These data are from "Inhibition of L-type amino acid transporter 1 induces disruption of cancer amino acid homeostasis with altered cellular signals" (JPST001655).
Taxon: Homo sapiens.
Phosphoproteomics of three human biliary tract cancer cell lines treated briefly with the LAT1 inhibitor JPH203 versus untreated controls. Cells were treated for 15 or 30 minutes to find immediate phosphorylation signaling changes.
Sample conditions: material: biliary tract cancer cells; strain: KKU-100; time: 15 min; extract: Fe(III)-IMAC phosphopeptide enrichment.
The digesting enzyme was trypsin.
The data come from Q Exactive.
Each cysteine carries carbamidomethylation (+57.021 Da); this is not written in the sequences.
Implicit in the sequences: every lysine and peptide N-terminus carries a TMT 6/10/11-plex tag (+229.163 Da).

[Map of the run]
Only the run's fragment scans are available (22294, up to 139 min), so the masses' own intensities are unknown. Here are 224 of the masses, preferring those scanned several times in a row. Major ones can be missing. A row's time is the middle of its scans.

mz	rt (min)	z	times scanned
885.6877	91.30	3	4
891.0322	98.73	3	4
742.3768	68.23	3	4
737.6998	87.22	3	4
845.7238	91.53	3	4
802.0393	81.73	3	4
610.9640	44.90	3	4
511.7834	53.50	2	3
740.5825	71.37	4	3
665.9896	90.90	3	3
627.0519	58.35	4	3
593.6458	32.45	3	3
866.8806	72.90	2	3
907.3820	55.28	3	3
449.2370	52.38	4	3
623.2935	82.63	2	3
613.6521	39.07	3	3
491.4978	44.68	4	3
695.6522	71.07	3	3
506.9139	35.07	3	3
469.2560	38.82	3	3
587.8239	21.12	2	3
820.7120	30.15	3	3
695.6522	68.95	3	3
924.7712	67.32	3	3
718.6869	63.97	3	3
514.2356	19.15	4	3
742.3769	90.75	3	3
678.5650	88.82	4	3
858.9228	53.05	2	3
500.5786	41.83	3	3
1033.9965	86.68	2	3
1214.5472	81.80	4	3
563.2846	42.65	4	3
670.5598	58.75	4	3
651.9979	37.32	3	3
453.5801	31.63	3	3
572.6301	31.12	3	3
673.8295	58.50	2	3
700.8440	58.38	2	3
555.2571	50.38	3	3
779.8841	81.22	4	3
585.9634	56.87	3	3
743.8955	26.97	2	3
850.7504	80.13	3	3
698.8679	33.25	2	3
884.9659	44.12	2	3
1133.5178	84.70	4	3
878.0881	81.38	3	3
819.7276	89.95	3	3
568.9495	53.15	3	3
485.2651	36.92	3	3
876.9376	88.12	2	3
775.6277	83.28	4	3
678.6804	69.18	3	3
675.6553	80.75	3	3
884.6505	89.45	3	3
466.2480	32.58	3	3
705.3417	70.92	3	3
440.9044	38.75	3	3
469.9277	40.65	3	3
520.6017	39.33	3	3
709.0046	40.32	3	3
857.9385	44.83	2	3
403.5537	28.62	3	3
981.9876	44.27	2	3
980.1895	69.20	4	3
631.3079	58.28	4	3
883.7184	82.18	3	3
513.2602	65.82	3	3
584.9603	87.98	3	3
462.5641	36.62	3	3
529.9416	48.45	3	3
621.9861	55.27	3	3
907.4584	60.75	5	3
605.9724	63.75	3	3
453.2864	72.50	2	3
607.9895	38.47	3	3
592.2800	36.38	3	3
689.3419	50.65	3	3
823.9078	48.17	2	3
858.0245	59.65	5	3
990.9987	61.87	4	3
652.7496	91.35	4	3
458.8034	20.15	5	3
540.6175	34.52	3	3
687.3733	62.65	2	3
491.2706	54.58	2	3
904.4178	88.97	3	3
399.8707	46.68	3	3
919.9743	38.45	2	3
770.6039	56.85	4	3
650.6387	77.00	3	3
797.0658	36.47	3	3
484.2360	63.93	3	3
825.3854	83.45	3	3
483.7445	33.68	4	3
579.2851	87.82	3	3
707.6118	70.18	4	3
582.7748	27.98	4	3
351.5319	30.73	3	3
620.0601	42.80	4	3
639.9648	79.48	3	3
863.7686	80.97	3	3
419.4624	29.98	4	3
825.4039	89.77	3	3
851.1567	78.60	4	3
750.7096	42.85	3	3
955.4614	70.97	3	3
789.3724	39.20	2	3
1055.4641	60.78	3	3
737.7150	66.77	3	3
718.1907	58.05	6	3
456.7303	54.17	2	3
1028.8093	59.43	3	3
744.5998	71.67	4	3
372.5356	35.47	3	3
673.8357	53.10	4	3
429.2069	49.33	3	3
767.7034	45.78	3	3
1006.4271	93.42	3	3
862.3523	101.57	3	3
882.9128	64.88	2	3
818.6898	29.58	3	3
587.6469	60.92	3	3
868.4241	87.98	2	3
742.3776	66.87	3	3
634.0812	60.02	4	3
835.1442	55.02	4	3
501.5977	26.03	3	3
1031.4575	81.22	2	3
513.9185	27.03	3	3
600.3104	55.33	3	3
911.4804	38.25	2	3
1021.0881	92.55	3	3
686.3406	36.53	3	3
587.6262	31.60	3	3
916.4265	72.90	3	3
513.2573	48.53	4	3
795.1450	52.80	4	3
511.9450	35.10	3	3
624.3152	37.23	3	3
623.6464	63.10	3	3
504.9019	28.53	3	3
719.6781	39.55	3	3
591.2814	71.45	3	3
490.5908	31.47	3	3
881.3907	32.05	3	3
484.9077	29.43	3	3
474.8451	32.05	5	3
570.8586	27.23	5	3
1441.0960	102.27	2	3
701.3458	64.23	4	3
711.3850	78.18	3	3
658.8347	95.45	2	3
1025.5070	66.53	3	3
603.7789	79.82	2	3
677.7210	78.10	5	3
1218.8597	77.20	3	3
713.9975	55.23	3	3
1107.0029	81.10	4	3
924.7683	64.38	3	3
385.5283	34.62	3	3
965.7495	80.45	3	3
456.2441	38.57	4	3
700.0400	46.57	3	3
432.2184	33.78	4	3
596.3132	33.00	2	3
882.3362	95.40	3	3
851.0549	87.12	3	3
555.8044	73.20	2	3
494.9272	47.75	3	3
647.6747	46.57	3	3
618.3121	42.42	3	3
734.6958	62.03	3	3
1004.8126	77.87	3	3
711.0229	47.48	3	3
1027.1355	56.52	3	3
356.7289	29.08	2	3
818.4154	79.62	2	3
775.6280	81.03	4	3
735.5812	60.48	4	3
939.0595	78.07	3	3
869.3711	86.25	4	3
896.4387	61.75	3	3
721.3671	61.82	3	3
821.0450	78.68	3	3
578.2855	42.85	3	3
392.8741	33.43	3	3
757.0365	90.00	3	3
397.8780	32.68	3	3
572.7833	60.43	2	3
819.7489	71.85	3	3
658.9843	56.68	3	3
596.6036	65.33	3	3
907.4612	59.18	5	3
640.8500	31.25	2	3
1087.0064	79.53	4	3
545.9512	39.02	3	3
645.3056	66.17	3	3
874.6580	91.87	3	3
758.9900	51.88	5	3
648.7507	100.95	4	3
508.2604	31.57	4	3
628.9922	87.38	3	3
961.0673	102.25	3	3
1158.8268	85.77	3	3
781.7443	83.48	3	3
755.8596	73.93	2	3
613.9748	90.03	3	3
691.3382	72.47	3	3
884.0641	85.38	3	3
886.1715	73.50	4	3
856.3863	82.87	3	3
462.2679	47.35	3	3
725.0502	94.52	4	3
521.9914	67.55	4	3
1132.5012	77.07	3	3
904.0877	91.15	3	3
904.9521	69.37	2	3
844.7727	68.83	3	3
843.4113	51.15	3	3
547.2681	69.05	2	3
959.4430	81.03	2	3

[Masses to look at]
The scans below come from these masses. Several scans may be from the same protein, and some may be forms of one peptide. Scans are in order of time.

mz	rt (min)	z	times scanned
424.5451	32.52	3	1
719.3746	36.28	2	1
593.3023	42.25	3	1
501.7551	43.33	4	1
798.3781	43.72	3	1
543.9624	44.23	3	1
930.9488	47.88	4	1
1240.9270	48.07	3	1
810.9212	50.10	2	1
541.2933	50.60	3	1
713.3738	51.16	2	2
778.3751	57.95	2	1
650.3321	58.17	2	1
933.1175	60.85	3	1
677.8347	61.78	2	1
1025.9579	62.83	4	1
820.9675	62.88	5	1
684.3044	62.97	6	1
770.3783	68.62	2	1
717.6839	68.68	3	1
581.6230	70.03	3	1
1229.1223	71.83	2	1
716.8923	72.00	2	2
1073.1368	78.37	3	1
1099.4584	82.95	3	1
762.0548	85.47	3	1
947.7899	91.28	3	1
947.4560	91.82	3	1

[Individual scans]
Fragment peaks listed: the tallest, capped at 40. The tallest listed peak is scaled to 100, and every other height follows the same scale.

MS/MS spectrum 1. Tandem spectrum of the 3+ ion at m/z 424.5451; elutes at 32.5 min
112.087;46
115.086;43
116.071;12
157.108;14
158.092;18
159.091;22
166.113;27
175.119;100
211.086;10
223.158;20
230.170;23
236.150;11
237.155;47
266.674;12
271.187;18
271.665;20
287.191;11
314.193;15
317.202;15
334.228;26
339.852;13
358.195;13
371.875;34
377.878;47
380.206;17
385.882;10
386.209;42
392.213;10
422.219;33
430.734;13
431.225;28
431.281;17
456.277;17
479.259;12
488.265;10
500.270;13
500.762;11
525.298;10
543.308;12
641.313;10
Sequence: SRS[+79.9663]WDRR (98%)
Source protein: Probable RNA-binding protein 23 (RBM23, Q86U06)
Explained peaks: 175.12 -> y1 | 237.16 -> b2 2+ | 112.09 -> imm. R-NH3 | 422.22 -> b5-H3PO4 2+ | 166.11 -> y2 2+ | 230.17 -> tag ion | 159.09 -> imm. W | 271.67 -> b3-H3PO4 2+ | 158.09 -> y1-NH3 | 456.28 -> b2-NH3 | 314.19 -> y2-NH3 | 317.20 -> b1 | 157.11 -> y1-H2O | 500.27 -> b6-H3PO4 2+

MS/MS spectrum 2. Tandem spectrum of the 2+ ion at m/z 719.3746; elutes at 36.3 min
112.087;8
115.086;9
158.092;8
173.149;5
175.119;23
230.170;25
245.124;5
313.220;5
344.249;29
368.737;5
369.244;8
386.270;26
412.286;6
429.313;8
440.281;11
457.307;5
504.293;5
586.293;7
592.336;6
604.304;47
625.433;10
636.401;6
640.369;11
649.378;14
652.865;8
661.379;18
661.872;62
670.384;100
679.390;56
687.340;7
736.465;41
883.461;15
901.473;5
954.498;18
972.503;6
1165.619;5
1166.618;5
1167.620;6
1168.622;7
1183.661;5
Sequence: RAPVT[+79.9663]PSSASR (99%)
Source protein: Disco-interacting protein 2 homolog C (DIP2C, Q9Y2E4)
Explained peaks: 670.38 -> p-H3PO4 2+ | 604.30 -> y6 | 736.47 -> b5-H3PO4 | 386.27 -> b1 | 230.17 -> tag ion | 175.12 -> y1 | 954.50 -> y10-H3PO4 | 883.46 -> y9-H3PO4 | 440.28 -> b2-NH3 | 158.09 -> y1-NH3 | 112.09 -> imm. R-NH3 | 429.31 -> a2 | 687.34 -> y7-H3PO4 | 586.29 -> y6-H2O | 636.40 -> b4-NH3 | 368.74 -> b5-H3PO4 2+ | 245.12 -> y2-NH3 | 504.29 -> b8-H3PO4 2+ | 457.31 -> b2

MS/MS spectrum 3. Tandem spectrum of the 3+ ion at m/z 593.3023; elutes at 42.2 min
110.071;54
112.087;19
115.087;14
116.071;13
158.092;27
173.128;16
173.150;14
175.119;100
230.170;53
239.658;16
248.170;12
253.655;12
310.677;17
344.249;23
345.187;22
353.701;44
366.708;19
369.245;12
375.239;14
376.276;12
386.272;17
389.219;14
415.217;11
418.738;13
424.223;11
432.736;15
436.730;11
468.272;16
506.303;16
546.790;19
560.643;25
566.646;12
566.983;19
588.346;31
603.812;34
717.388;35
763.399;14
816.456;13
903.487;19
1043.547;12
Sequence: RHNS[+79.9663]ASVENVSLR (99%)
Source protein: Insulin receptor substrate 2 (IRS2, Q9Y4H2)
Explained peaks: 175.12 -> y1 | 110.07 -> imm. H | 230.17 -> tag ion | 353.70 -> b4-H3PO4 2+ | 717.39 -> y6 | 603.81 -> b9-H3PO4 2+ | 588.35 -> y5 | 158.09 -> y1-NH3 | 560.64 -> p-H3PO4 3+ | 903.49 -> y8 | 546.79 -> b8-H3PO4 2+ | 112.09 -> imm. R-NH3 | 310.68 -> b3-NH3 2+ | 386.27 -> b1 | 506.30 -> b2-NH3 | 432.74 -> b6-H3PO4 2+ | 389.22 -> b5-H3PO4 2+ | 816.46 -> y7 | 253.66 -> b2-NH3 2+ | 1043.55 -> y10-H3PO4

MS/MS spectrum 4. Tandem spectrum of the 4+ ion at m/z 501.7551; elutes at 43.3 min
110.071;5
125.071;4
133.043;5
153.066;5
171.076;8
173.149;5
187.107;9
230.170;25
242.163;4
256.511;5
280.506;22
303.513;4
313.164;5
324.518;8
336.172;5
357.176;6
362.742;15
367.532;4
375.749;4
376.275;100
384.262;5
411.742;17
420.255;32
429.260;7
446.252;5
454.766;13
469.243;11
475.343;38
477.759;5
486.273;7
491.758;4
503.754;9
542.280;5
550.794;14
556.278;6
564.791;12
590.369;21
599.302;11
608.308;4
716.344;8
Sequence: RRLS[+79.9663]DCESTDVK (99%)
Source protein: Probable helicase senataxin (SETX, Q7Z333)
Explained peaks: 376.28 -> y1 | 475.34 -> y2 | 420.26 -> b5-H3PO4 2+ | 230.17 -> tag ion | 590.37 -> y3 | 362.74 -> b4-H3PO4 2+ | 564.79 -> b7-H3PO4 2+ | 469.24 -> b5 2+ | 716.34 -> b10-H3PO4 2+ | 133.04 -> imm. C(cam) | 313.16 -> b5 3+ | 608.31 -> b8-H3PO4 2+

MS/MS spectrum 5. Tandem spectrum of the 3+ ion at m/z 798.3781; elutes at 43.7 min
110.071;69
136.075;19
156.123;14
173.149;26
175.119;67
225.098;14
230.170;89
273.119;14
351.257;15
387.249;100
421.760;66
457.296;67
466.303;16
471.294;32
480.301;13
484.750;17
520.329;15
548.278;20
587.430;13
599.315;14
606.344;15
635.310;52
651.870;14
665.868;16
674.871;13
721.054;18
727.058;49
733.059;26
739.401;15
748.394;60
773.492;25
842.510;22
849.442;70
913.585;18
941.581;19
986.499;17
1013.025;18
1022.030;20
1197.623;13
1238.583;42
Sequence: KADS[+79.9663]VSS[+79.9663]NHTLSSNATR (70%) / KADS[+79.9663]VS[+79.9663]SNHTLSSNATR (25%)
These differ only in where the modification sits.
Source protein: Neurotensin receptor type 1 (NTSR1, P30989)
Explained peaks under the best match: 387.25 -> b3 2+ | 230.17 -> tag ion | 849.44 -> y8 | 110.07 -> imm. H | 175.12 -> y1 | 421.76 -> b4-H3PO4 2+ | 748.39 -> y7 | 635.31 -> y6 | 471.29 -> b5-H3PO4 2+ | 773.49 -> b3 | 842.51 -> b4-H3PO4 | 548.28 -> y5 | 941.58 -> b5-H3PO4 | 986.50 -> y9 | 484.75 -> y9-H2O 2+ | 273.12 -> int(SNA) | 587.43 -> b1

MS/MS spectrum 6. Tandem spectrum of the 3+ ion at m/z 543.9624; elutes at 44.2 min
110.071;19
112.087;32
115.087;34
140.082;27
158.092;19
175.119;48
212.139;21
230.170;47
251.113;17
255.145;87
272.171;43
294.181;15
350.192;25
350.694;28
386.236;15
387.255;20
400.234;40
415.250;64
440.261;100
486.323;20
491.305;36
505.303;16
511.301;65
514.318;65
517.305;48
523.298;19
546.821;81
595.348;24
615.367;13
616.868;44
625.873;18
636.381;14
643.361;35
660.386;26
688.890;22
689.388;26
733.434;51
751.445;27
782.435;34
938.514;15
Sequence: GGAVERPLT[+79.9663]PAPR (99%)
Source protein: Trinucleotide repeat-containing gene 18 protein (TNRC18, O15417)
Explained peaks: 440.26 -> y4 | 255.15 -> y2-NH3 | 546.82 -> b9-H3PO4 2+ | 514.32 -> b4 | 511.30 -> p-H3PO4 3+ | 415.25 -> b3 | 733.43 -> y7-H3PO4 | 175.12 -> y1 | 230.17 -> tag ion | 272.17 -> y2 | 400.23 -> b6 2+ | 643.36 -> b5 | 782.44 -> b6-NH3 | 112.09 -> imm. R-NH3 | 595.35 -> b10-H3PO4 2+ | 486.32 -> a4 | 387.26 -> a3 | 158.09 -> y1-NH3 | 523.30 -> y5-H3PO4 | 505.30 -> b8 2+ | 636.38 -> y6-H3PO4 | 615.37 -> a5

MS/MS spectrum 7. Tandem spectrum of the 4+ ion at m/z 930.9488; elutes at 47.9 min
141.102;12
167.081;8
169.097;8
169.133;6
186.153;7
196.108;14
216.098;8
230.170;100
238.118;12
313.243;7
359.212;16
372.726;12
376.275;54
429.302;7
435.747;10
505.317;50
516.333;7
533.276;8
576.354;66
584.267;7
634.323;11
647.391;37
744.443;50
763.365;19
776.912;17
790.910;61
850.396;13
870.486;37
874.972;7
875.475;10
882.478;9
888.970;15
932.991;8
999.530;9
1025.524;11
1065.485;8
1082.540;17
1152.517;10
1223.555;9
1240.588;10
Sequence: ESSTESSQSAKPVSGQDTSGNTEGS[+79.9663]PAAEK (99%)
Source protein: Chloride channel CLIC-like protein 1 (CLCC1, Q96S66)
Explained peaks: 230.17 -> tag ion | 576.35 -> y3 | 790.91 -> b11 2+ | 376.28 -> y1 | 505.32 -> y2 | 744.44 -> y5 | 870.49 -> y7-H3PO4 | 647.39 -> y4 | 763.37 -> b5 | 1082.54 -> b17 2+ | 359.21 -> b1 | 888.97 -> b13 2+ | 850.40 -> b6 | 372.73 -> y5 2+ | 141.10 -> int(PA-CO) | 634.32 -> b4 | 435.75 -> y7-H3PO4 2+ | 1152.52 -> b9 | 1223.56 -> b10 | 999.53 -> y8-H3PO4 | 169.10 -> int(PA) | 533.28 -> b3 | 216.10 -> int(SQ) | 1065.49 -> b8 | 516.33 -> int(SAK) | 584.27 -> int(PVSGQD) | 429.30 -> int(AK)

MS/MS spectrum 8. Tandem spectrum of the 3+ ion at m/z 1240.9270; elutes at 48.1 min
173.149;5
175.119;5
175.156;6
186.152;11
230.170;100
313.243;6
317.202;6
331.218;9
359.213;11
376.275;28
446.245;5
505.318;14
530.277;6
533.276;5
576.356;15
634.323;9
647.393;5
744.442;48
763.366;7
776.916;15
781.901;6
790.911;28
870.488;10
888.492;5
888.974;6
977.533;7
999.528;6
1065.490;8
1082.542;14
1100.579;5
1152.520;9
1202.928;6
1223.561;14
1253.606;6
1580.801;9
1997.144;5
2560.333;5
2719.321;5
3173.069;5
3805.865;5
Same neutral mass as scan 7, at another charge and at about the same time. Recurring here: scan 7's b11 2+, b13 2+, b17 2+, y1, y2, y3, y4 and y5.
Sequence: ESSTESSQSAKPVSGQDTSGNTEGS[+79.9663]PAAEK (85%) / ESSTESSQSAKPVSGQDTSGNT[+79.9663]EGSPAAEK (10%)
These differ only in where the modification sits.
Source protein: Chloride channel CLIC-like protein 1 (CLCC1, Q96S66)
Explained peaks under the best match: 230.17 -> tag ion | 744.44 -> y5 | 376.28 -> y1 | 790.91 -> b11 2+ | 576.36 -> y3 | 505.32 -> y2 | 1082.54 -> b17 2+ | 1223.56 -> b10 | 359.21 -> b1 | 870.49 -> y7-H3PO4 | 331.22 -> a1 | 1152.52 -> b9 | 634.32 -> b4 | 1065.49 -> b8 | 763.37 -> b5 | 999.53 -> y8-H3PO4 | 781.90 -> b11-H2O 2+ | 1253.61 -> b21-NH3 2+ | 888.97 -> b13 2+ | 647.39 -> y4 | 446.25 -> b2 | 533.28 -> b3 | 1100.58 -> y9-H3PO4

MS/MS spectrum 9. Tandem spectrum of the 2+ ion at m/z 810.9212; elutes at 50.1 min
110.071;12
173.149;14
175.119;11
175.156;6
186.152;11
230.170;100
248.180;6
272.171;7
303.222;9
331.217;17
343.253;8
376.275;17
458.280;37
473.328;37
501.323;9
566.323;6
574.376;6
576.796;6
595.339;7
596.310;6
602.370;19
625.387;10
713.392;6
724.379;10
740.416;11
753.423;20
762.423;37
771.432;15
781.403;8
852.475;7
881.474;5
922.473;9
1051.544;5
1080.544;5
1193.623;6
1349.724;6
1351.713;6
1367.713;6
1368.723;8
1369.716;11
Sequence: LDHEGVTS[+79.9663]PK (85%) / LDHEGVT[+79.9663]SPK (10%)
These differ only in where the modification sits.
Source protein: Trinucleotide repeat-containing gene 18 protein (TNRC18, O15417) (or a close relative)
Explained peaks under the best match: 230.17 -> tag ion | 458.28 -> b2 | 473.33 -> y2 | 376.28 -> y1 | 110.07 -> imm. H | 724.38 -> b4 | 343.25 -> b1 | 781.40 -> b5 | 595.34 -> b3

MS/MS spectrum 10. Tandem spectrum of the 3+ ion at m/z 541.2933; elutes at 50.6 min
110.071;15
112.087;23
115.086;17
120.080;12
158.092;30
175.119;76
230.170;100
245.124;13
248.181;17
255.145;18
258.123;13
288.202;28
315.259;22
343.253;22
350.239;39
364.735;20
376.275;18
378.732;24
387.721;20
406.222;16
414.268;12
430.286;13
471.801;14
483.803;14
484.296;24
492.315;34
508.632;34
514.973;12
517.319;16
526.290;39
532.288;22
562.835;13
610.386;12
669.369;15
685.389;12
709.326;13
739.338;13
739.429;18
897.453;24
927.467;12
Sequence: LRQEVVST[+79.9663]AGPR (50%) / LRQEVVS[+79.9663]TAGPR (35%)
These differ only in where the modification sits.
Source protein: Inactive rhomboid protein 1 (RHBDF1, Q96CC6)
Explained peaks under the best match: 230.17 -> tag ion | 175.12 -> y1 | 508.63 -> p-H3PO4 3+ | 158.09 -> y1-NH3 | 378.73 -> b4 2+ | 112.09 -> imm. R-NH3 | 315.26 -> a1 | 343.25 -> b1 | 255.15 -> y2-NH3 | 739.43 -> b4-NH3 | 669.37 -> y7-H3PO4 | 562.84 -> b8-H3PO4 2+ | 610.39 -> b3-NH3

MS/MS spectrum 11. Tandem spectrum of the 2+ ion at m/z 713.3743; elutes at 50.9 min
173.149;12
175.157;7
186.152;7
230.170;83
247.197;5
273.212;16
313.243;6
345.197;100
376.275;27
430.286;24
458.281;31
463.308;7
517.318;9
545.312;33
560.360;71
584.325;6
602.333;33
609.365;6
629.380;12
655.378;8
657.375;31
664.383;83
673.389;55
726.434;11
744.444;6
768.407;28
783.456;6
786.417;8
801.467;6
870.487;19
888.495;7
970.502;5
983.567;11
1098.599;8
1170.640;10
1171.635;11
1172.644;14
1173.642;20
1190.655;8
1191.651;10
Sequence: DISGPS[+79.9663]PSK (99%)
Source protein: Methylthioribulose-1-phosphate dehydratase (APIP, Q96GX9)
Explained peaks: 345.20 -> b1 | 230.17 -> tag ion | 664.38 -> p-H3PO4 2+ | 560.36 -> y3 | 602.33 -> b4 | 545.31 -> b3 | 458.28 -> b2 | 768.41 -> b6-H3PO4 | 376.28 -> y1 | 430.29 -> a2 | 870.49 -> y7-H3PO4 | 629.38 -> y4-H3PO4 | 983.57 -> y8-H3PO4 | 726.43 -> y5-H3PO4 | 517.32 -> a3 | 463.31 -> y2 | 783.46 -> y6-H3PO4 | 584.33 -> b4-H2O

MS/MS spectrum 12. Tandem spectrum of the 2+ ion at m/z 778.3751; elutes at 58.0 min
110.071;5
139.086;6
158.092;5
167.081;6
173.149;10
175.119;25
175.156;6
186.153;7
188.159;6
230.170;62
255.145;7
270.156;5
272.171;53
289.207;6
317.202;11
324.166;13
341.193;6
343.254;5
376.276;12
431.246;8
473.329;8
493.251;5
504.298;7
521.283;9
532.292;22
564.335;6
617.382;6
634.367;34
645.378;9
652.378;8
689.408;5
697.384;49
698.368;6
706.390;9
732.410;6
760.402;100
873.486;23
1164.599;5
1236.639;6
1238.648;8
Sequence: SNTIDLPM[+15.9949]S[+79.9663]PR (99%)
Source protein: Signal transducer and activator of transcription 3 (STAT3, P40763)
Explained peaks: 760.40 -> b5 | 230.17 -> tag ion | 272.17 -> y2 | 175.12 -> y1 | 873.49 -> b6 | 532.29 -> b3 | 317.20 -> b1 | 645.38 -> b4 | 431.25 -> b2 | 504.30 -> a3 | 255.15 -> y2-NH3 | 732.41 -> a5 | 698.37 -> y6-H3PO4 | 289.21 -> a1 | 341.19 -> y3-H3PO4 | 617.38 -> a4 | 158.09 -> y1-NH3

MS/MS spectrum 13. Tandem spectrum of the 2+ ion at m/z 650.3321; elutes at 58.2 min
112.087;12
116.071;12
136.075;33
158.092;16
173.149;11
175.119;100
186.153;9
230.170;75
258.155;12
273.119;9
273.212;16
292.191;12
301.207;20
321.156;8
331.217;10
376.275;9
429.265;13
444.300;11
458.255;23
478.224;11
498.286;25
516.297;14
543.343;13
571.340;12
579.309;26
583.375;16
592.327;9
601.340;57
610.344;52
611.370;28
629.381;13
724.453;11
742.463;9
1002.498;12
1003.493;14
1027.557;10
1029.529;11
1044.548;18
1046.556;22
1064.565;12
Sequence: AQSLLS[+79.9663]TDR (35%) / AQSLLST[+79.9663]DR (30%) / AQS[+79.9663]LLSTDR (30%)
These differ only in where the modification sits.
Source protein: 26S proteasome non-ATPase regulatory subunit 11 (PSMD11, O00231)
Explained peaks under the best match: 175.12 -> y1 | 230.17 -> tag ion | 601.34 -> p-H3PO4 2+ | 611.37 -> b4-H2O | 498.29 -> b3-H2O | 301.21 -> b1 | 273.21 -> a1 | 158.09 -> y1-NH3 | 516.30 -> b3 | 629.38 -> b4 | 429.27 -> b2 | 112.09 -> imm. R-NH3 | 724.45 -> b5-H2O | 1027.56 -> b8-H3PO4 | 742.46 -> b5 | 273.12 -> y2-NH3

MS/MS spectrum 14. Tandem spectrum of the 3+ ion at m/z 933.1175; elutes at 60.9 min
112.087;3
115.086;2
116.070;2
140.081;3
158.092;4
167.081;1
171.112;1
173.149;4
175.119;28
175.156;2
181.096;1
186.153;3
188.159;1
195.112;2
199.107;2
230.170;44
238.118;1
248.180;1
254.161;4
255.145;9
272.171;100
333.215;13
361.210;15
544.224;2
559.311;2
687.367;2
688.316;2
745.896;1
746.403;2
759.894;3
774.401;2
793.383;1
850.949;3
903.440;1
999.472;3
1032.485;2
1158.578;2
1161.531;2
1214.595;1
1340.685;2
Sequence: MPTQSEEEKLS[+79.9663]PSPTTEDPR (98%)
Source protein: Metastasis-associated protein MTA3 (MTA3, Q9BTC8)
Explained peaks: 272.17 -> y2 | 230.17 -> tag ion | 175.12 -> y1 | 361.21 -> b1 | 333.22 -> a1 | 255.15 -> y2-NH3 | 254.16 -> y2-H2O | 158.09 -> y1-NH3 | 759.89 -> b9 2+ | 850.95 -> b11-H3PO4 2+ | 999.47 -> y9 | 112.09 -> imm. R-NH3 | 544.22 -> int(PTTED) | 746.40 -> a5 | 687.37 -> b4 | 1161.53 -> b8 | 1032.49 -> b7 | 774.40 -> b5 | 199.11 -> int(PT) | 559.31 -> b3 | 181.10 -> int(PT-H2O) | 1214.60 -> b18-H3PO4 2+ | 903.44 -> b6 | 171.11 -> int(PT-CO)

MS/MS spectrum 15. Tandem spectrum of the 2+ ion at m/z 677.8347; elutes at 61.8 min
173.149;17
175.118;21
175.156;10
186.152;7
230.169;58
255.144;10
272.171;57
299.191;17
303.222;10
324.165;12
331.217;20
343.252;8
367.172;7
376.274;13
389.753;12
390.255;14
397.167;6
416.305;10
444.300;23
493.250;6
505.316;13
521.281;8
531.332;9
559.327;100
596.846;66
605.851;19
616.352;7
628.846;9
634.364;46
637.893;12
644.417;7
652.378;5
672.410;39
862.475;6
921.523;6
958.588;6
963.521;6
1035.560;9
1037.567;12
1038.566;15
Relative to scan 12, this peptide measures about 201.08 Da lighter. Recurring here: that scan's y1 and y2. Shifted by that mass: that scan's b3 to 331.22 (b1 here), b4 to 444.30 (b2 here), b5 to 559.33 (b3 here), b6 to 672.41 (b4 here).
Sequence: TIDLPM[+15.9949]S[+79.9663]PR (99%)
Source protein: Signal transducer and activator of transcription 3 (STAT3, P40763)
Explained peaks: 559.33 -> b3 | 230.17 -> tag ion | 272.17 -> y2 | 672.41 -> b4 | 444.30 -> b2 | 175.12 -> y1 | 331.22 -> b1 | 416.31 -> a2 | 255.14 -> y2-NH3 | 303.22 -> a1 | 531.33 -> a3 | 628.85 -> p-H3PO4 2+ | 644.42 -> a4

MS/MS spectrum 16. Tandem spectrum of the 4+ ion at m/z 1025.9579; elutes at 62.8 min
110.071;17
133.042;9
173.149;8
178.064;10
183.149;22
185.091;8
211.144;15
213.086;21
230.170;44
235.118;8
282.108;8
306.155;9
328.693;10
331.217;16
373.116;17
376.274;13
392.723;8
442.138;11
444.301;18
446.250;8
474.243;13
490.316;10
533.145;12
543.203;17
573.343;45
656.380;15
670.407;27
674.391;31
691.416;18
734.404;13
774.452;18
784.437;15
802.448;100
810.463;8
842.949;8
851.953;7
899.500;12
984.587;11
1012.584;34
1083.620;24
Sequence: TLETQPLAPDCCPSDQDPAPAHPS[+79.9663]PHAS[+79.9663]PM[+15.9949]NK (70%) / TLETQPLAPDCCPS[+79.9663]DQDPAPAHPSPHAS[+79.9663]PM[+15.9949]NK (15%)
These differ only in where the modification sits.
Source protein: Telomerase Cajal body protein 1 (WRAP53, Q9BUR4)
Explained peaks under the best match: 802.45 -> b5 | 573.34 -> b3 | 230.17 -> tag ion | 1012.58 -> b7 | 674.39 -> b4 | 670.41 -> y4-CH4SO | 1083.62 -> b8 | 183.15 -> int(PL-CO) | 213.09 -> int(PD) | 444.30 -> b2 | 774.45 -> a5 | 543.20 -> int(PSDQD) | 110.07 -> imm. H | 373.12 -> int(PDC) | 331.22 -> b1 | 784.44 -> b5-H2O | 211.14 -> int(PL) | 656.38 -> b4-H2O | 474.24 -> int(PAPAH) | 734.40 -> y4 | 376.27 -> y1 | 533.15 -> int(PDCC) | 899.50 -> b6 | 984.59 -> a7 | 490.32 -> y2 | 133.04 -> imm. C(cam) | 306.16 -> int(PAH) | 185.09 -> int(PS) | 235.12 -> int(HP)

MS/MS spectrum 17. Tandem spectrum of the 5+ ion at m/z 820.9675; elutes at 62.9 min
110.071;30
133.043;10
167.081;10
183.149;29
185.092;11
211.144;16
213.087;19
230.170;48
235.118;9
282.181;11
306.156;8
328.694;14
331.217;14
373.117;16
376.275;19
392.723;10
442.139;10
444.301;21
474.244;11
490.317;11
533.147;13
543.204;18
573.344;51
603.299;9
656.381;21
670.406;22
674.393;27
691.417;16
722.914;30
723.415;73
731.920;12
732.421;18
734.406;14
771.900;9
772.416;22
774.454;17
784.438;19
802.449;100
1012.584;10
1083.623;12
Sequence: TLETQPLAPDCCPSDQDPAPAHPS[+79.9663]PHAS[+79.9663]PM[+15.9949]NK (70%) / TLETQPLAPDCCPS[+79.9663]DQDPAPAHPSPHAS[+79.9663]PM[+15.9949]NK (15%)
These differ only in where the modification sits.
Source protein: Telomerase Cajal body protein 1 (WRAP53, Q9BUR4)
Explained peaks under the best match: 802.45 -> b5 | 573.34 -> b3 | 230.17 -> tag ion | 110.07 -> imm. H | 183.15 -> int(PL-CO) | 674.39 -> b4 | 670.41 -> y4-CH4SO | 656.38 -> b4-H2O | 444.30 -> b2 | 784.44 -> b5-H2O | 376.28 -> y1 | 213.09 -> int(PD) | 543.20 -> int(PSDQD) | 774.45 -> a5 | 373.12 -> int(PDC) | 211.14 -> int(PL) | 331.22 -> b1 | 734.41 -> y4 | 533.15 -> int(PDCC) | 1083.62 -> b8 | 185.09 -> int(PS) | 282.18 -> int(PLA) | 490.32 -> y2 | 474.24 -> int(PAPAH) | 167.08 -> int(PS-H2O) | 1012.58 -> b7 | 133.04 -> imm. C(cam) | 235.12 -> int(HP) | 306.16 -> int(PAH)

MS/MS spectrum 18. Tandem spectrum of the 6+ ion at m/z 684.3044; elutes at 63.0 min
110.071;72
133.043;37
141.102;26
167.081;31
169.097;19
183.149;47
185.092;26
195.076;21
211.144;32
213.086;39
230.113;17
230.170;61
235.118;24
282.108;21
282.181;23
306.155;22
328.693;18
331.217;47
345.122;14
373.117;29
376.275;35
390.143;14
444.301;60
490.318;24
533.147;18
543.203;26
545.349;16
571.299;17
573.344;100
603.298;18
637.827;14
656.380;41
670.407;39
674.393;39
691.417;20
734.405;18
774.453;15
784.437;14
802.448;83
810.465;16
Sequence: TLETQPLAPDCCPSDQDPAPAHPS[+79.9663]PHAS[+79.9663]PM[+15.9949]NK (75%) / TLETQPLAPDCCPS[+79.9663]DQDPAPAHPSPHAS[+79.9663]PM[+15.9949]NK (10%)
These differ only in where the modification sits.
Source protein: Telomerase Cajal body protein 1 (WRAP53, Q9BUR4)
Explained peaks under the best match: 573.34 -> b3 | 802.45 -> b5 | 110.07 -> imm. H | 230.17 -> tag ion | 444.30 -> b2 | 183.15 -> int(PL-CO) | 331.22 -> b1 | 656.38 -> b4-H2O | 213.09 -> int(PD) | 670.41 -> y4-CH4SO | 674.39 -> b4 | 133.04 -> imm. C(cam) | 376.28 -> y1 | 211.14 -> int(PL) | 167.08 -> int(PS-H2O) | 373.12 -> int(PDC) | 141.10 -> int(AP-CO) | 543.20 -> int(PSDQD) | 185.09 -> int(PS) | 235.12 -> int(HP) | 490.32 -> y2 | 282.18 -> int(PLA) | 306.16 -> int(PAH) | 169.10 -> int(AP) | 734.41 -> y4 | 533.15 -> int(PDCC) | 571.30 -> int(PAPAHP) | 230.11 -> int(TQ) | 545.35 -> a3 | 774.45 -> a5 | 784.44 -> b5-H2O | 345.12 -> int(CPS)

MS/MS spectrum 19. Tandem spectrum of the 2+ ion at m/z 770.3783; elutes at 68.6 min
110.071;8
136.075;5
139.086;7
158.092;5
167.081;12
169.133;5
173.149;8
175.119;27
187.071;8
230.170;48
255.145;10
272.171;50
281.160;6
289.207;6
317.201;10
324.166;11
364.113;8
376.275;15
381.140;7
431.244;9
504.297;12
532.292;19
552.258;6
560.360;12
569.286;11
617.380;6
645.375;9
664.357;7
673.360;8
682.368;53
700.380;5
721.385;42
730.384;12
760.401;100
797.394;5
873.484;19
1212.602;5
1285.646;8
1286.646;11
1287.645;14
Against scan 12, the neutral mass is about 15.99 Da lighter. Shared peaks include that scan's b1, b2, b3, b4, b5, b6, y1 and y2.
Sequence: SNTIDLPMS[+79.9663]PR (99%)
Source protein: Signal transducer and activator of transcription 3 (STAT3, P40763)
Explained peaks: 760.40 -> b5 | 682.37 -> y6-H3PO4 | 272.17 -> y2 | 230.17 -> tag ion | 721.39 -> p-H3PO4 2+ | 175.12 -> y1 | 873.48 -> b6 | 532.29 -> b3 | 504.30 -> a3 | 569.29 -> y5-H3PO4 | 317.20 -> b1 | 255.15 -> y2-NH3 | 645.38 -> b4 | 431.24 -> b2 | 617.38 -> a4 | 289.21 -> a1 | 797.39 -> y7-H3PO4 | 158.09 -> y1-NH3

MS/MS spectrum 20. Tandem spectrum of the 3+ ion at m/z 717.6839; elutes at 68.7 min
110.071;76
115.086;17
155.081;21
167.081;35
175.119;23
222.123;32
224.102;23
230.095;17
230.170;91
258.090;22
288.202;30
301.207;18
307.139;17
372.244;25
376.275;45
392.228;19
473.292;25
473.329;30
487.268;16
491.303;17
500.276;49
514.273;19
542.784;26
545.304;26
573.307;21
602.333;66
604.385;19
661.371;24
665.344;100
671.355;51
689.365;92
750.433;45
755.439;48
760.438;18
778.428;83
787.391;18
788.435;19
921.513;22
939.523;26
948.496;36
Sequence: AATESVPCS[+79.9663]PSPLAGEIR (85%) / AATESVPCSPS[+79.9663]PLAGEIR (15%)
These differ only in where the modification sits.
Source protein: Uncharacterized protein C19orf47 (C19orf47, Q8N9M1)
Explained peaks under the best match: 689.37 -> b5 | 230.17 -> tag ion | 602.33 -> b4 | 671.36 -> b5-H2O | 755.44 -> y7 | 288.20 -> y2 | 545.30 -> y5 | 939.52 -> y9 | 372.24 -> b2 | 473.29 -> b3 | 661.37 -> a5 | 175.12 -> y1 | 921.51 -> y9-H2O | 788.44 -> b6 | 760.44 -> a6 | 301.21 -> b1

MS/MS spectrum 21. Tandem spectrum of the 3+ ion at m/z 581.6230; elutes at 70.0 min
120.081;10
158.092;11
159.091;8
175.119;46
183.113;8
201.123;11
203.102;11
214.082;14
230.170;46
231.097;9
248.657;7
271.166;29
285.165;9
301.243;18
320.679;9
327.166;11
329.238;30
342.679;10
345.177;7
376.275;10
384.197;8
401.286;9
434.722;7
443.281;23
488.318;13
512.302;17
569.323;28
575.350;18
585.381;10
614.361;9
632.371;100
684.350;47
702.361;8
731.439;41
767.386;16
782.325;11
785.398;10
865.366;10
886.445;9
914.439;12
Sequence: VNS[+79.9663]GDTEVGSSLLR (99%)
Source protein: E3 ubiquitin-protein ligase MYCBP2 (MYCBP2, O75592)
Explained peaks: 632.37 -> y6 | 684.35 -> b5-H3PO4 | 175.12 -> y1 | 230.17 -> tag ion | 731.44 -> y7 | 329.24 -> b1 | 569.32 -> b4-H3PO4 | 443.28 -> b2 | 575.35 -> y5 | 301.24 -> a1 | 512.30 -> b3-H3PO4 | 488.32 -> y4 | 914.44 -> b7-H3PO4 | 782.33 -> b5 | 158.09 -> y1-NH3 | 201.12 -> int(SL) | 203.10 -> int(TE-CO) | 785.40 -> b6-H3PO4 | 865.37 -> b6-H2O | 614.36 -> y6-H2O | 401.29 -> y3 | 231.10 -> int(TE) | 183.11 -> int(SL-H2O) | 345.18 -> int(GSSL)

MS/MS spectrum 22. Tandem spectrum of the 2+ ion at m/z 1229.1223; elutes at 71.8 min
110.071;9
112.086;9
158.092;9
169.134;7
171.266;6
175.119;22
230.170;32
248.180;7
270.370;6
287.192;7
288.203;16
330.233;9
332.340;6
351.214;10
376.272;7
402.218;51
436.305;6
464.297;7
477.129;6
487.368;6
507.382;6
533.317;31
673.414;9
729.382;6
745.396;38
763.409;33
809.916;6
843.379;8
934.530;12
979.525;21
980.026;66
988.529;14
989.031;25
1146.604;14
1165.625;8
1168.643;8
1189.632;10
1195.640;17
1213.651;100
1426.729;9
Sequence: GDPPRLS[+79.9663]PDPVAGSAVSQELR (90%)
Source protein: Telomerase Cajal body protein 1 (WRAP53, Q9BUR4)
Explained peaks: 1213.65 -> y12 | 402.22 -> b2 | 230.17 -> tag ion | 175.12 -> y1 | 979.53 -> y19-H3PO4 2+ | 1195.64 -> y12-H2O | 288.20 -> y2 | 1146.60 -> b9-H3PO4 | 934.53 -> b7-H3PO4 | 351.21 -> int(PPR) | 112.09 -> imm. R-NH3 | 158.09 -> y1-NH3 | 464.30 -> int(PPRL) | 287.19 -> b1

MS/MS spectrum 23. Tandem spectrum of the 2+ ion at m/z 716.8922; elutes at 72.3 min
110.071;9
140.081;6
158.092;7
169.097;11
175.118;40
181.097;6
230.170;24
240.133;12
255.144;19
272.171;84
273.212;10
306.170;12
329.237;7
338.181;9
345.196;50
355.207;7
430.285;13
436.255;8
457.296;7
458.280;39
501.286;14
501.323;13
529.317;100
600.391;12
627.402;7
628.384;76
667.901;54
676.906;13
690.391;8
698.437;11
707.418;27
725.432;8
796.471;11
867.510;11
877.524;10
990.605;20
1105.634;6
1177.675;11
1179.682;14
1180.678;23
Sequence: DLAVPAALT[+79.9663]PR (99%)
Source protein: Nuclear pore membrane glycoprotein 210 (NUP210, Q8TEM1)
Explained peaks: 529.32 -> b3 | 272.17 -> y2 | 628.38 -> b4 | 667.90 -> p-H3PO4 2+ | 345.20 -> b1 | 175.12 -> y1 | 458.28 -> b2 | 230.17 -> tag ion | 990.61 -> y10-H3PO4 | 255.14 -> y2-NH3 | 430.29 -> a2 | 501.32 -> a3 | 600.39 -> a4 | 240.13 -> int(PAA) | 169.10 -> int(PA) | 867.51 -> b7 | 796.47 -> b6 | 877.52 -> y9-H3PO4 | 725.43 -> b5 | 355.21 -> y3-H3PO4 | 158.09 -> y1-NH3

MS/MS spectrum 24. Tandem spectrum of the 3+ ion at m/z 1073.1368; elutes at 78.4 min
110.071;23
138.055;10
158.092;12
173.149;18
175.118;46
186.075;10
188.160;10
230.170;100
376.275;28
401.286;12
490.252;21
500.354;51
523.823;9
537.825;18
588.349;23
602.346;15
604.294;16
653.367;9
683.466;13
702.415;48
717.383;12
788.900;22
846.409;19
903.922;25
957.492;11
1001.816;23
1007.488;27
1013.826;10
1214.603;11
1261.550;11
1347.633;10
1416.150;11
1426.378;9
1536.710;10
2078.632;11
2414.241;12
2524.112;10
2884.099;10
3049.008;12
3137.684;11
Sequence: MENLKEEEDDDSST[+79.9663]AS[+79.9663]DSDVLIR picked at isotope +1 (30%) / MENLKEEEDDDS[+79.9663]STAS[+79.9663]DSDVLIR picked at isotope +1 (25%) / MENLKEEEDDDSS[+79.9663]TAS[+79.9663]DSDVLIR picked at isotope +1 (25%) / MENLKEEEDDDSS[+79.9663]T[+79.9663]ASDSDVLIR picked at isotope +1 (5%)
These differ only in where the modification sits.
Source protein: Transmembrane protein 104 (TMEM104, Q8NE00)
Explained peaks under the best match: 230.17 -> tag ion | 500.35 -> y4 | 702.42 -> y6 | 175.12 -> y1 | 903.92 -> b11 2+ | 788.90 -> b9 2+ | 490.25 -> b2 | 846.41 -> b10 2+ | 537.83 -> b5 2+ | 604.29 -> b3 | 602.35 -> b6 2+ | 717.38 -> b4 | 401.29 -> y3 | 158.09 -> y1-NH3 | 957.49 -> y9-H3PO4

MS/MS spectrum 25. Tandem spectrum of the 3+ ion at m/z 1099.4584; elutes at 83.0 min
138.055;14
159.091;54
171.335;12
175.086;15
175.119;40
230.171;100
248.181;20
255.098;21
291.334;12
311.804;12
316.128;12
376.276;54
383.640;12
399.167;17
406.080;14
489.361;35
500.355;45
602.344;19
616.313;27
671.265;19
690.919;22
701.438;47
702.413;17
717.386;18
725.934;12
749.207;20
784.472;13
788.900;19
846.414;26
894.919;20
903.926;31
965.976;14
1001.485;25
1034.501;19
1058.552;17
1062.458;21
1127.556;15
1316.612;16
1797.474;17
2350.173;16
Sequence: MENLKEEEDDDS[+79.9663]S[+79.9663]TAS[+79.9663]DSDVLIR (55%) / MENLKEEEDDDS[+79.9663]S[+79.9663]T[+79.9663]ASDSDVLIR (20%) / MENLKEEEDDDSS[+79.9663]T[+79.9663]AS[+79.9663]DSDVLIR (5%)
These differ only in where the modification sits.
Source protein: Transmembrane protein 104 (TMEM104, Q8NE00)
Explained peaks under the best match: 230.17 -> tag ion | 500.36 -> y4 | 175.12 -> y1 | 903.93 -> b11 2+ | 846.41 -> b10 2+ | 894.92 -> b11-H2O 2+ | 602.34 -> b6 2+ | 788.90 -> b9 2+ | 717.39 -> b4 | 702.41 -> y6 | 1058.55 -> y10-H3PO4

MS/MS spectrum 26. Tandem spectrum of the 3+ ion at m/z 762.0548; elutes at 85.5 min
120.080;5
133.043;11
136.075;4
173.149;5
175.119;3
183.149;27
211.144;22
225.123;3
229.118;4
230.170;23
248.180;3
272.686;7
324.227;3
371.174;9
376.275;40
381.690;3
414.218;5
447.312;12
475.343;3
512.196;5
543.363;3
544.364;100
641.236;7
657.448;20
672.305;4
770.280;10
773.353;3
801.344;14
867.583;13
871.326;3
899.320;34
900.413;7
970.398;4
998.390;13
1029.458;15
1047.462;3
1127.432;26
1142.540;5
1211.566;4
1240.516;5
Sequence: S[+79.9663]DEEEESKEPPIK (99%)
Source protein: E3 ubiquitin-protein ligase MYCBP2 (MYCBP2, O75592)
Explained peaks: 376.28 -> y1 | 899.32 -> b5 | 230.17 -> tag ion | 801.34 -> b9 2+ | 770.28 -> b4 | 641.24 -> b3 | 414.22 -> b2-H3PO4 | 512.20 -> b2 | 672.31 -> b4-H3PO4 | 871.33 -> a5

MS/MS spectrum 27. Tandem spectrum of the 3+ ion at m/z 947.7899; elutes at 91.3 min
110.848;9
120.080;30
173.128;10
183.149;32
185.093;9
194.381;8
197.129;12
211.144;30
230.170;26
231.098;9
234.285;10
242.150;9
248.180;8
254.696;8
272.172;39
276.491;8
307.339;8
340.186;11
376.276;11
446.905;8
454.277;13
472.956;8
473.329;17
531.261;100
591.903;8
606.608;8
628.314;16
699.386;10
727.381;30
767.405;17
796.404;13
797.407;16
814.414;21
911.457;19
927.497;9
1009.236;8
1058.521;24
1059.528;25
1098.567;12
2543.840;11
Sequence: EGDPVSLSTPLETEFGSPSELS[+79.9663]PR picked at isotope +1 (90%)
Source protein: Telomerase Cajal body protein 1 (WRAP53, Q9BUR4)
Explained peaks: 531.26 -> b3 | 272.17 -> y2 | 183.15 -> int(PL-CO) | 727.38 -> b5 | 211.14 -> int(PL) | 120.08 -> imm. F | 230.17 -> tag ion | 1059.53 -> y10-H3PO4 iso1 | 1058.52 -> y10-H3PO4 | 814.41 -> b6 | 911.46 -> y9-H3PO4 | 767.41 -> y7-H3PO4 | 797.41 -> b6-H2O iso1 | 628.31 -> b4 | 796.40 -> b6-H2O | 454.28 -> y4-H3PO4 | 197.13 -> int(PV) | 340.19 -> int(PLE) | 699.39 -> a5 | 231.10 -> int(ET) | 927.50 -> b7 | 185.09 -> int(SP)

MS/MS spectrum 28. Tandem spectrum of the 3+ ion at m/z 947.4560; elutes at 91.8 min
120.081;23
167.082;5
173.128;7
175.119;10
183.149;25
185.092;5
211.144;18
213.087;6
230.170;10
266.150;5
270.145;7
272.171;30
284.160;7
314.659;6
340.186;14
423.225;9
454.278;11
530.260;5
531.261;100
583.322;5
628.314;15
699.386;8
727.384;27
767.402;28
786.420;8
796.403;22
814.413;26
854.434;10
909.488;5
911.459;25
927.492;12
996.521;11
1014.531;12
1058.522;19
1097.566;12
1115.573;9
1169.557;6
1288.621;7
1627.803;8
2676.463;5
Sequence: EGDPVSLSTPLETEFGSPSELS[+79.9663]PR (99%)
Source protein: Telomerase Cajal body protein 1 (WRAP53, Q9BUR4)
Explained peaks: 531.26 -> b3 | 272.17 -> y2 | 767.40 -> y7-H3PO4 | 727.38 -> b5 | 814.41 -> b6 | 183.15 -> int(PL-CO) | 911.46 -> y9-H3PO4 | 120.08 -> imm. F | 796.40 -> b6-H2O | 1058.52 -> y10-H3PO4 | 211.14 -> int(PL) | 628.31 -> b4 | 340.19 -> int(PLE) | 927.49 -> b7 | 1014.53 -> b8 | 1097.57 -> b9-H2O | 454.28 -> y4-H3PO4 | 996.52 -> b8-H2O | 854.43 -> y8-H3PO4 | 230.17 -> tag ion | 175.12 -> y1 | 1115.57 -> b9 | 699.39 -> a5 | 786.42 -> a6 | 1627.80 -> y15-H3PO4 | 1288.62 -> y12-H3PO4 | 284.16 -> int(PVS) | 213.09 -> int(DP) | 909.49 -> b7-H2O | 185.09 -> int(SP) | 167.08 -> int(SP-H2O) | 266.15 -> int(PVS-H2O) | 583.32 -> y5-H3PO4

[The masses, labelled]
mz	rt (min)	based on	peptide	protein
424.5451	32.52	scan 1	SRS[+79.9663]WDRR	RBM23
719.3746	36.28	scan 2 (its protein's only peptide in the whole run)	RAPVT[+79.9663]PSSASR	DIP2C (rests on one peptide)
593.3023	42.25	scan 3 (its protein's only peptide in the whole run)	RHNS[+79.9663]ASVENVSLR	IRS2 (rests on one peptide)
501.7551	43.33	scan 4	RRLS[+79.9663]DCESTDVK	SETX
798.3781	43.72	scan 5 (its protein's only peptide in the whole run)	KADS[+79.9663]VSS[+79.9663]NHTLSSNATR (site uncertain)	NTSR1 (rests on one peptide)
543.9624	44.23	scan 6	GGAVERPLT[+79.9663]PAPR	TNRC18
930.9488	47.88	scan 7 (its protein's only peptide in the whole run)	ESSTESSQSAKPVSGQDTSGNTEGS[+79.9663]PAAEK	CLCC1 (rests on one peptide)
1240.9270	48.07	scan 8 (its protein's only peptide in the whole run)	ESSTESSQSAKPVSGQDTSGNTEGS[+79.9663]PAAEK (site uncertain)	CLCC1 (rests on one peptide)
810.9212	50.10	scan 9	LDHEGVTS[+79.9663]PK (site uncertain)	TNRC18 (or a close relative)
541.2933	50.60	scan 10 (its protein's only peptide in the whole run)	LRQEVVST[+79.9663]AGPR (site uncertain)	RHBDF1 (rests on one peptide)
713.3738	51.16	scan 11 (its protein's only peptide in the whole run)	DISGPS[+79.9663]PSK	APIP (rests on one peptide)
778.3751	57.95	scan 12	SNTIDLPM[+15.9949]S[+79.9663]PR	STAT3
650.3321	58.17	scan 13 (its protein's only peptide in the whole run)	AQSLLS[+79.9663]TDR (site uncertain)	PSMD11 (rests on one peptide)
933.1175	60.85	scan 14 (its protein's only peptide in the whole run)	MPTQSEEEKLS[+79.9663]PSPTTEDPR	MTA3 (rests on one peptide)
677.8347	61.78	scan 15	TIDLPM[+15.9949]S[+79.9663]PR	STAT3
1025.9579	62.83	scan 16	TLETQPLAPDCCPSDQDPAPAHPS[+79.9663]PHAS[+79.9663]PM[+15.9949]NK (site uncertain)	WRAP53
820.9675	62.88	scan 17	TLETQPLAPDCCPSDQDPAPAHPS[+79.9663]PHAS[+79.9663]PM[+15.9949]NK (site uncertain)	WRAP53
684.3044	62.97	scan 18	TLETQPLAPDCCPSDQDPAPAHPS[+79.9663]PHAS[+79.9663]PM[+15.9949]NK (site uncertain)	WRAP53
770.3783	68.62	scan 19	SNTIDLPMS[+79.9663]PR	STAT3
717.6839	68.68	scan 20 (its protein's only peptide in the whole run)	AATESVPCS[+79.9663]PSPLAGEIR (site uncertain)	C19orf47 (rests on one peptide)
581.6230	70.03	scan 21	VNS[+79.9663]GDTEVGSSLLR	MYCBP2
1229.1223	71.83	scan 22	GDPPRLS[+79.9663]PDPVAGSAVSQELR	WRAP53
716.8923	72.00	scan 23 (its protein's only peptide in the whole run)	DLAVPAALT[+79.9663]PR	NUP210 (rests on one peptide)
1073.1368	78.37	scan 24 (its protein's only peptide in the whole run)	MENLKEEEDDDSST[+79.9663]AS[+79.9663]DSDVLIR picked at isotope +1 (site uncertain)	TMEM104 (rests on one peptide)
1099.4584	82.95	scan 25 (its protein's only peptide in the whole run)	MENLKEEEDDDS[+79.9663]S[+79.9663]TAS[+79.9663]DSDVLIR (site uncertain)	TMEM104 (rests on one peptide)
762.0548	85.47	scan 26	S[+79.9663]DEEEESKEPPIK	MYCBP2
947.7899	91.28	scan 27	EGDPVSLSTPLETEFGSPSELS[+79.9663]PR picked at isotope +1	WRAP53
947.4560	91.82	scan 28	EGDPVSLSTPLETEFGSPSELS[+79.9663]PR	WRAP53

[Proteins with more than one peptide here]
- Scans 6 and 9: 2 peptides of Trinucleotide repeat-containing gene 18 protein (TNRC18, O15417). These scans cover residues 2138-2150 and 2464-2473 of its 2968 residues. 1 of the peptides could also come from a close relative.
- Scans 12, 15 and 19: 2 peptides of Signal transducer and activator of transcription 3 (STAT3, P40763). These scans cover residues 719-729 of its 770 residues.
- Scans 16, 17, 18, 22, 27 and 28: 3 peptides of Telomerase Cajal body protein 1 (WRAP53, Q9BUR4). These scans cover residues 3-34 and 48-92 of its 548 residues.
- Scans 21 and 26: 2 peptides of E3 ubiquitin-protein ligase MYCBP2 (MYCBP2, O75592). These scans cover residues 183-195 and 3503-3516 of its 4678 residues.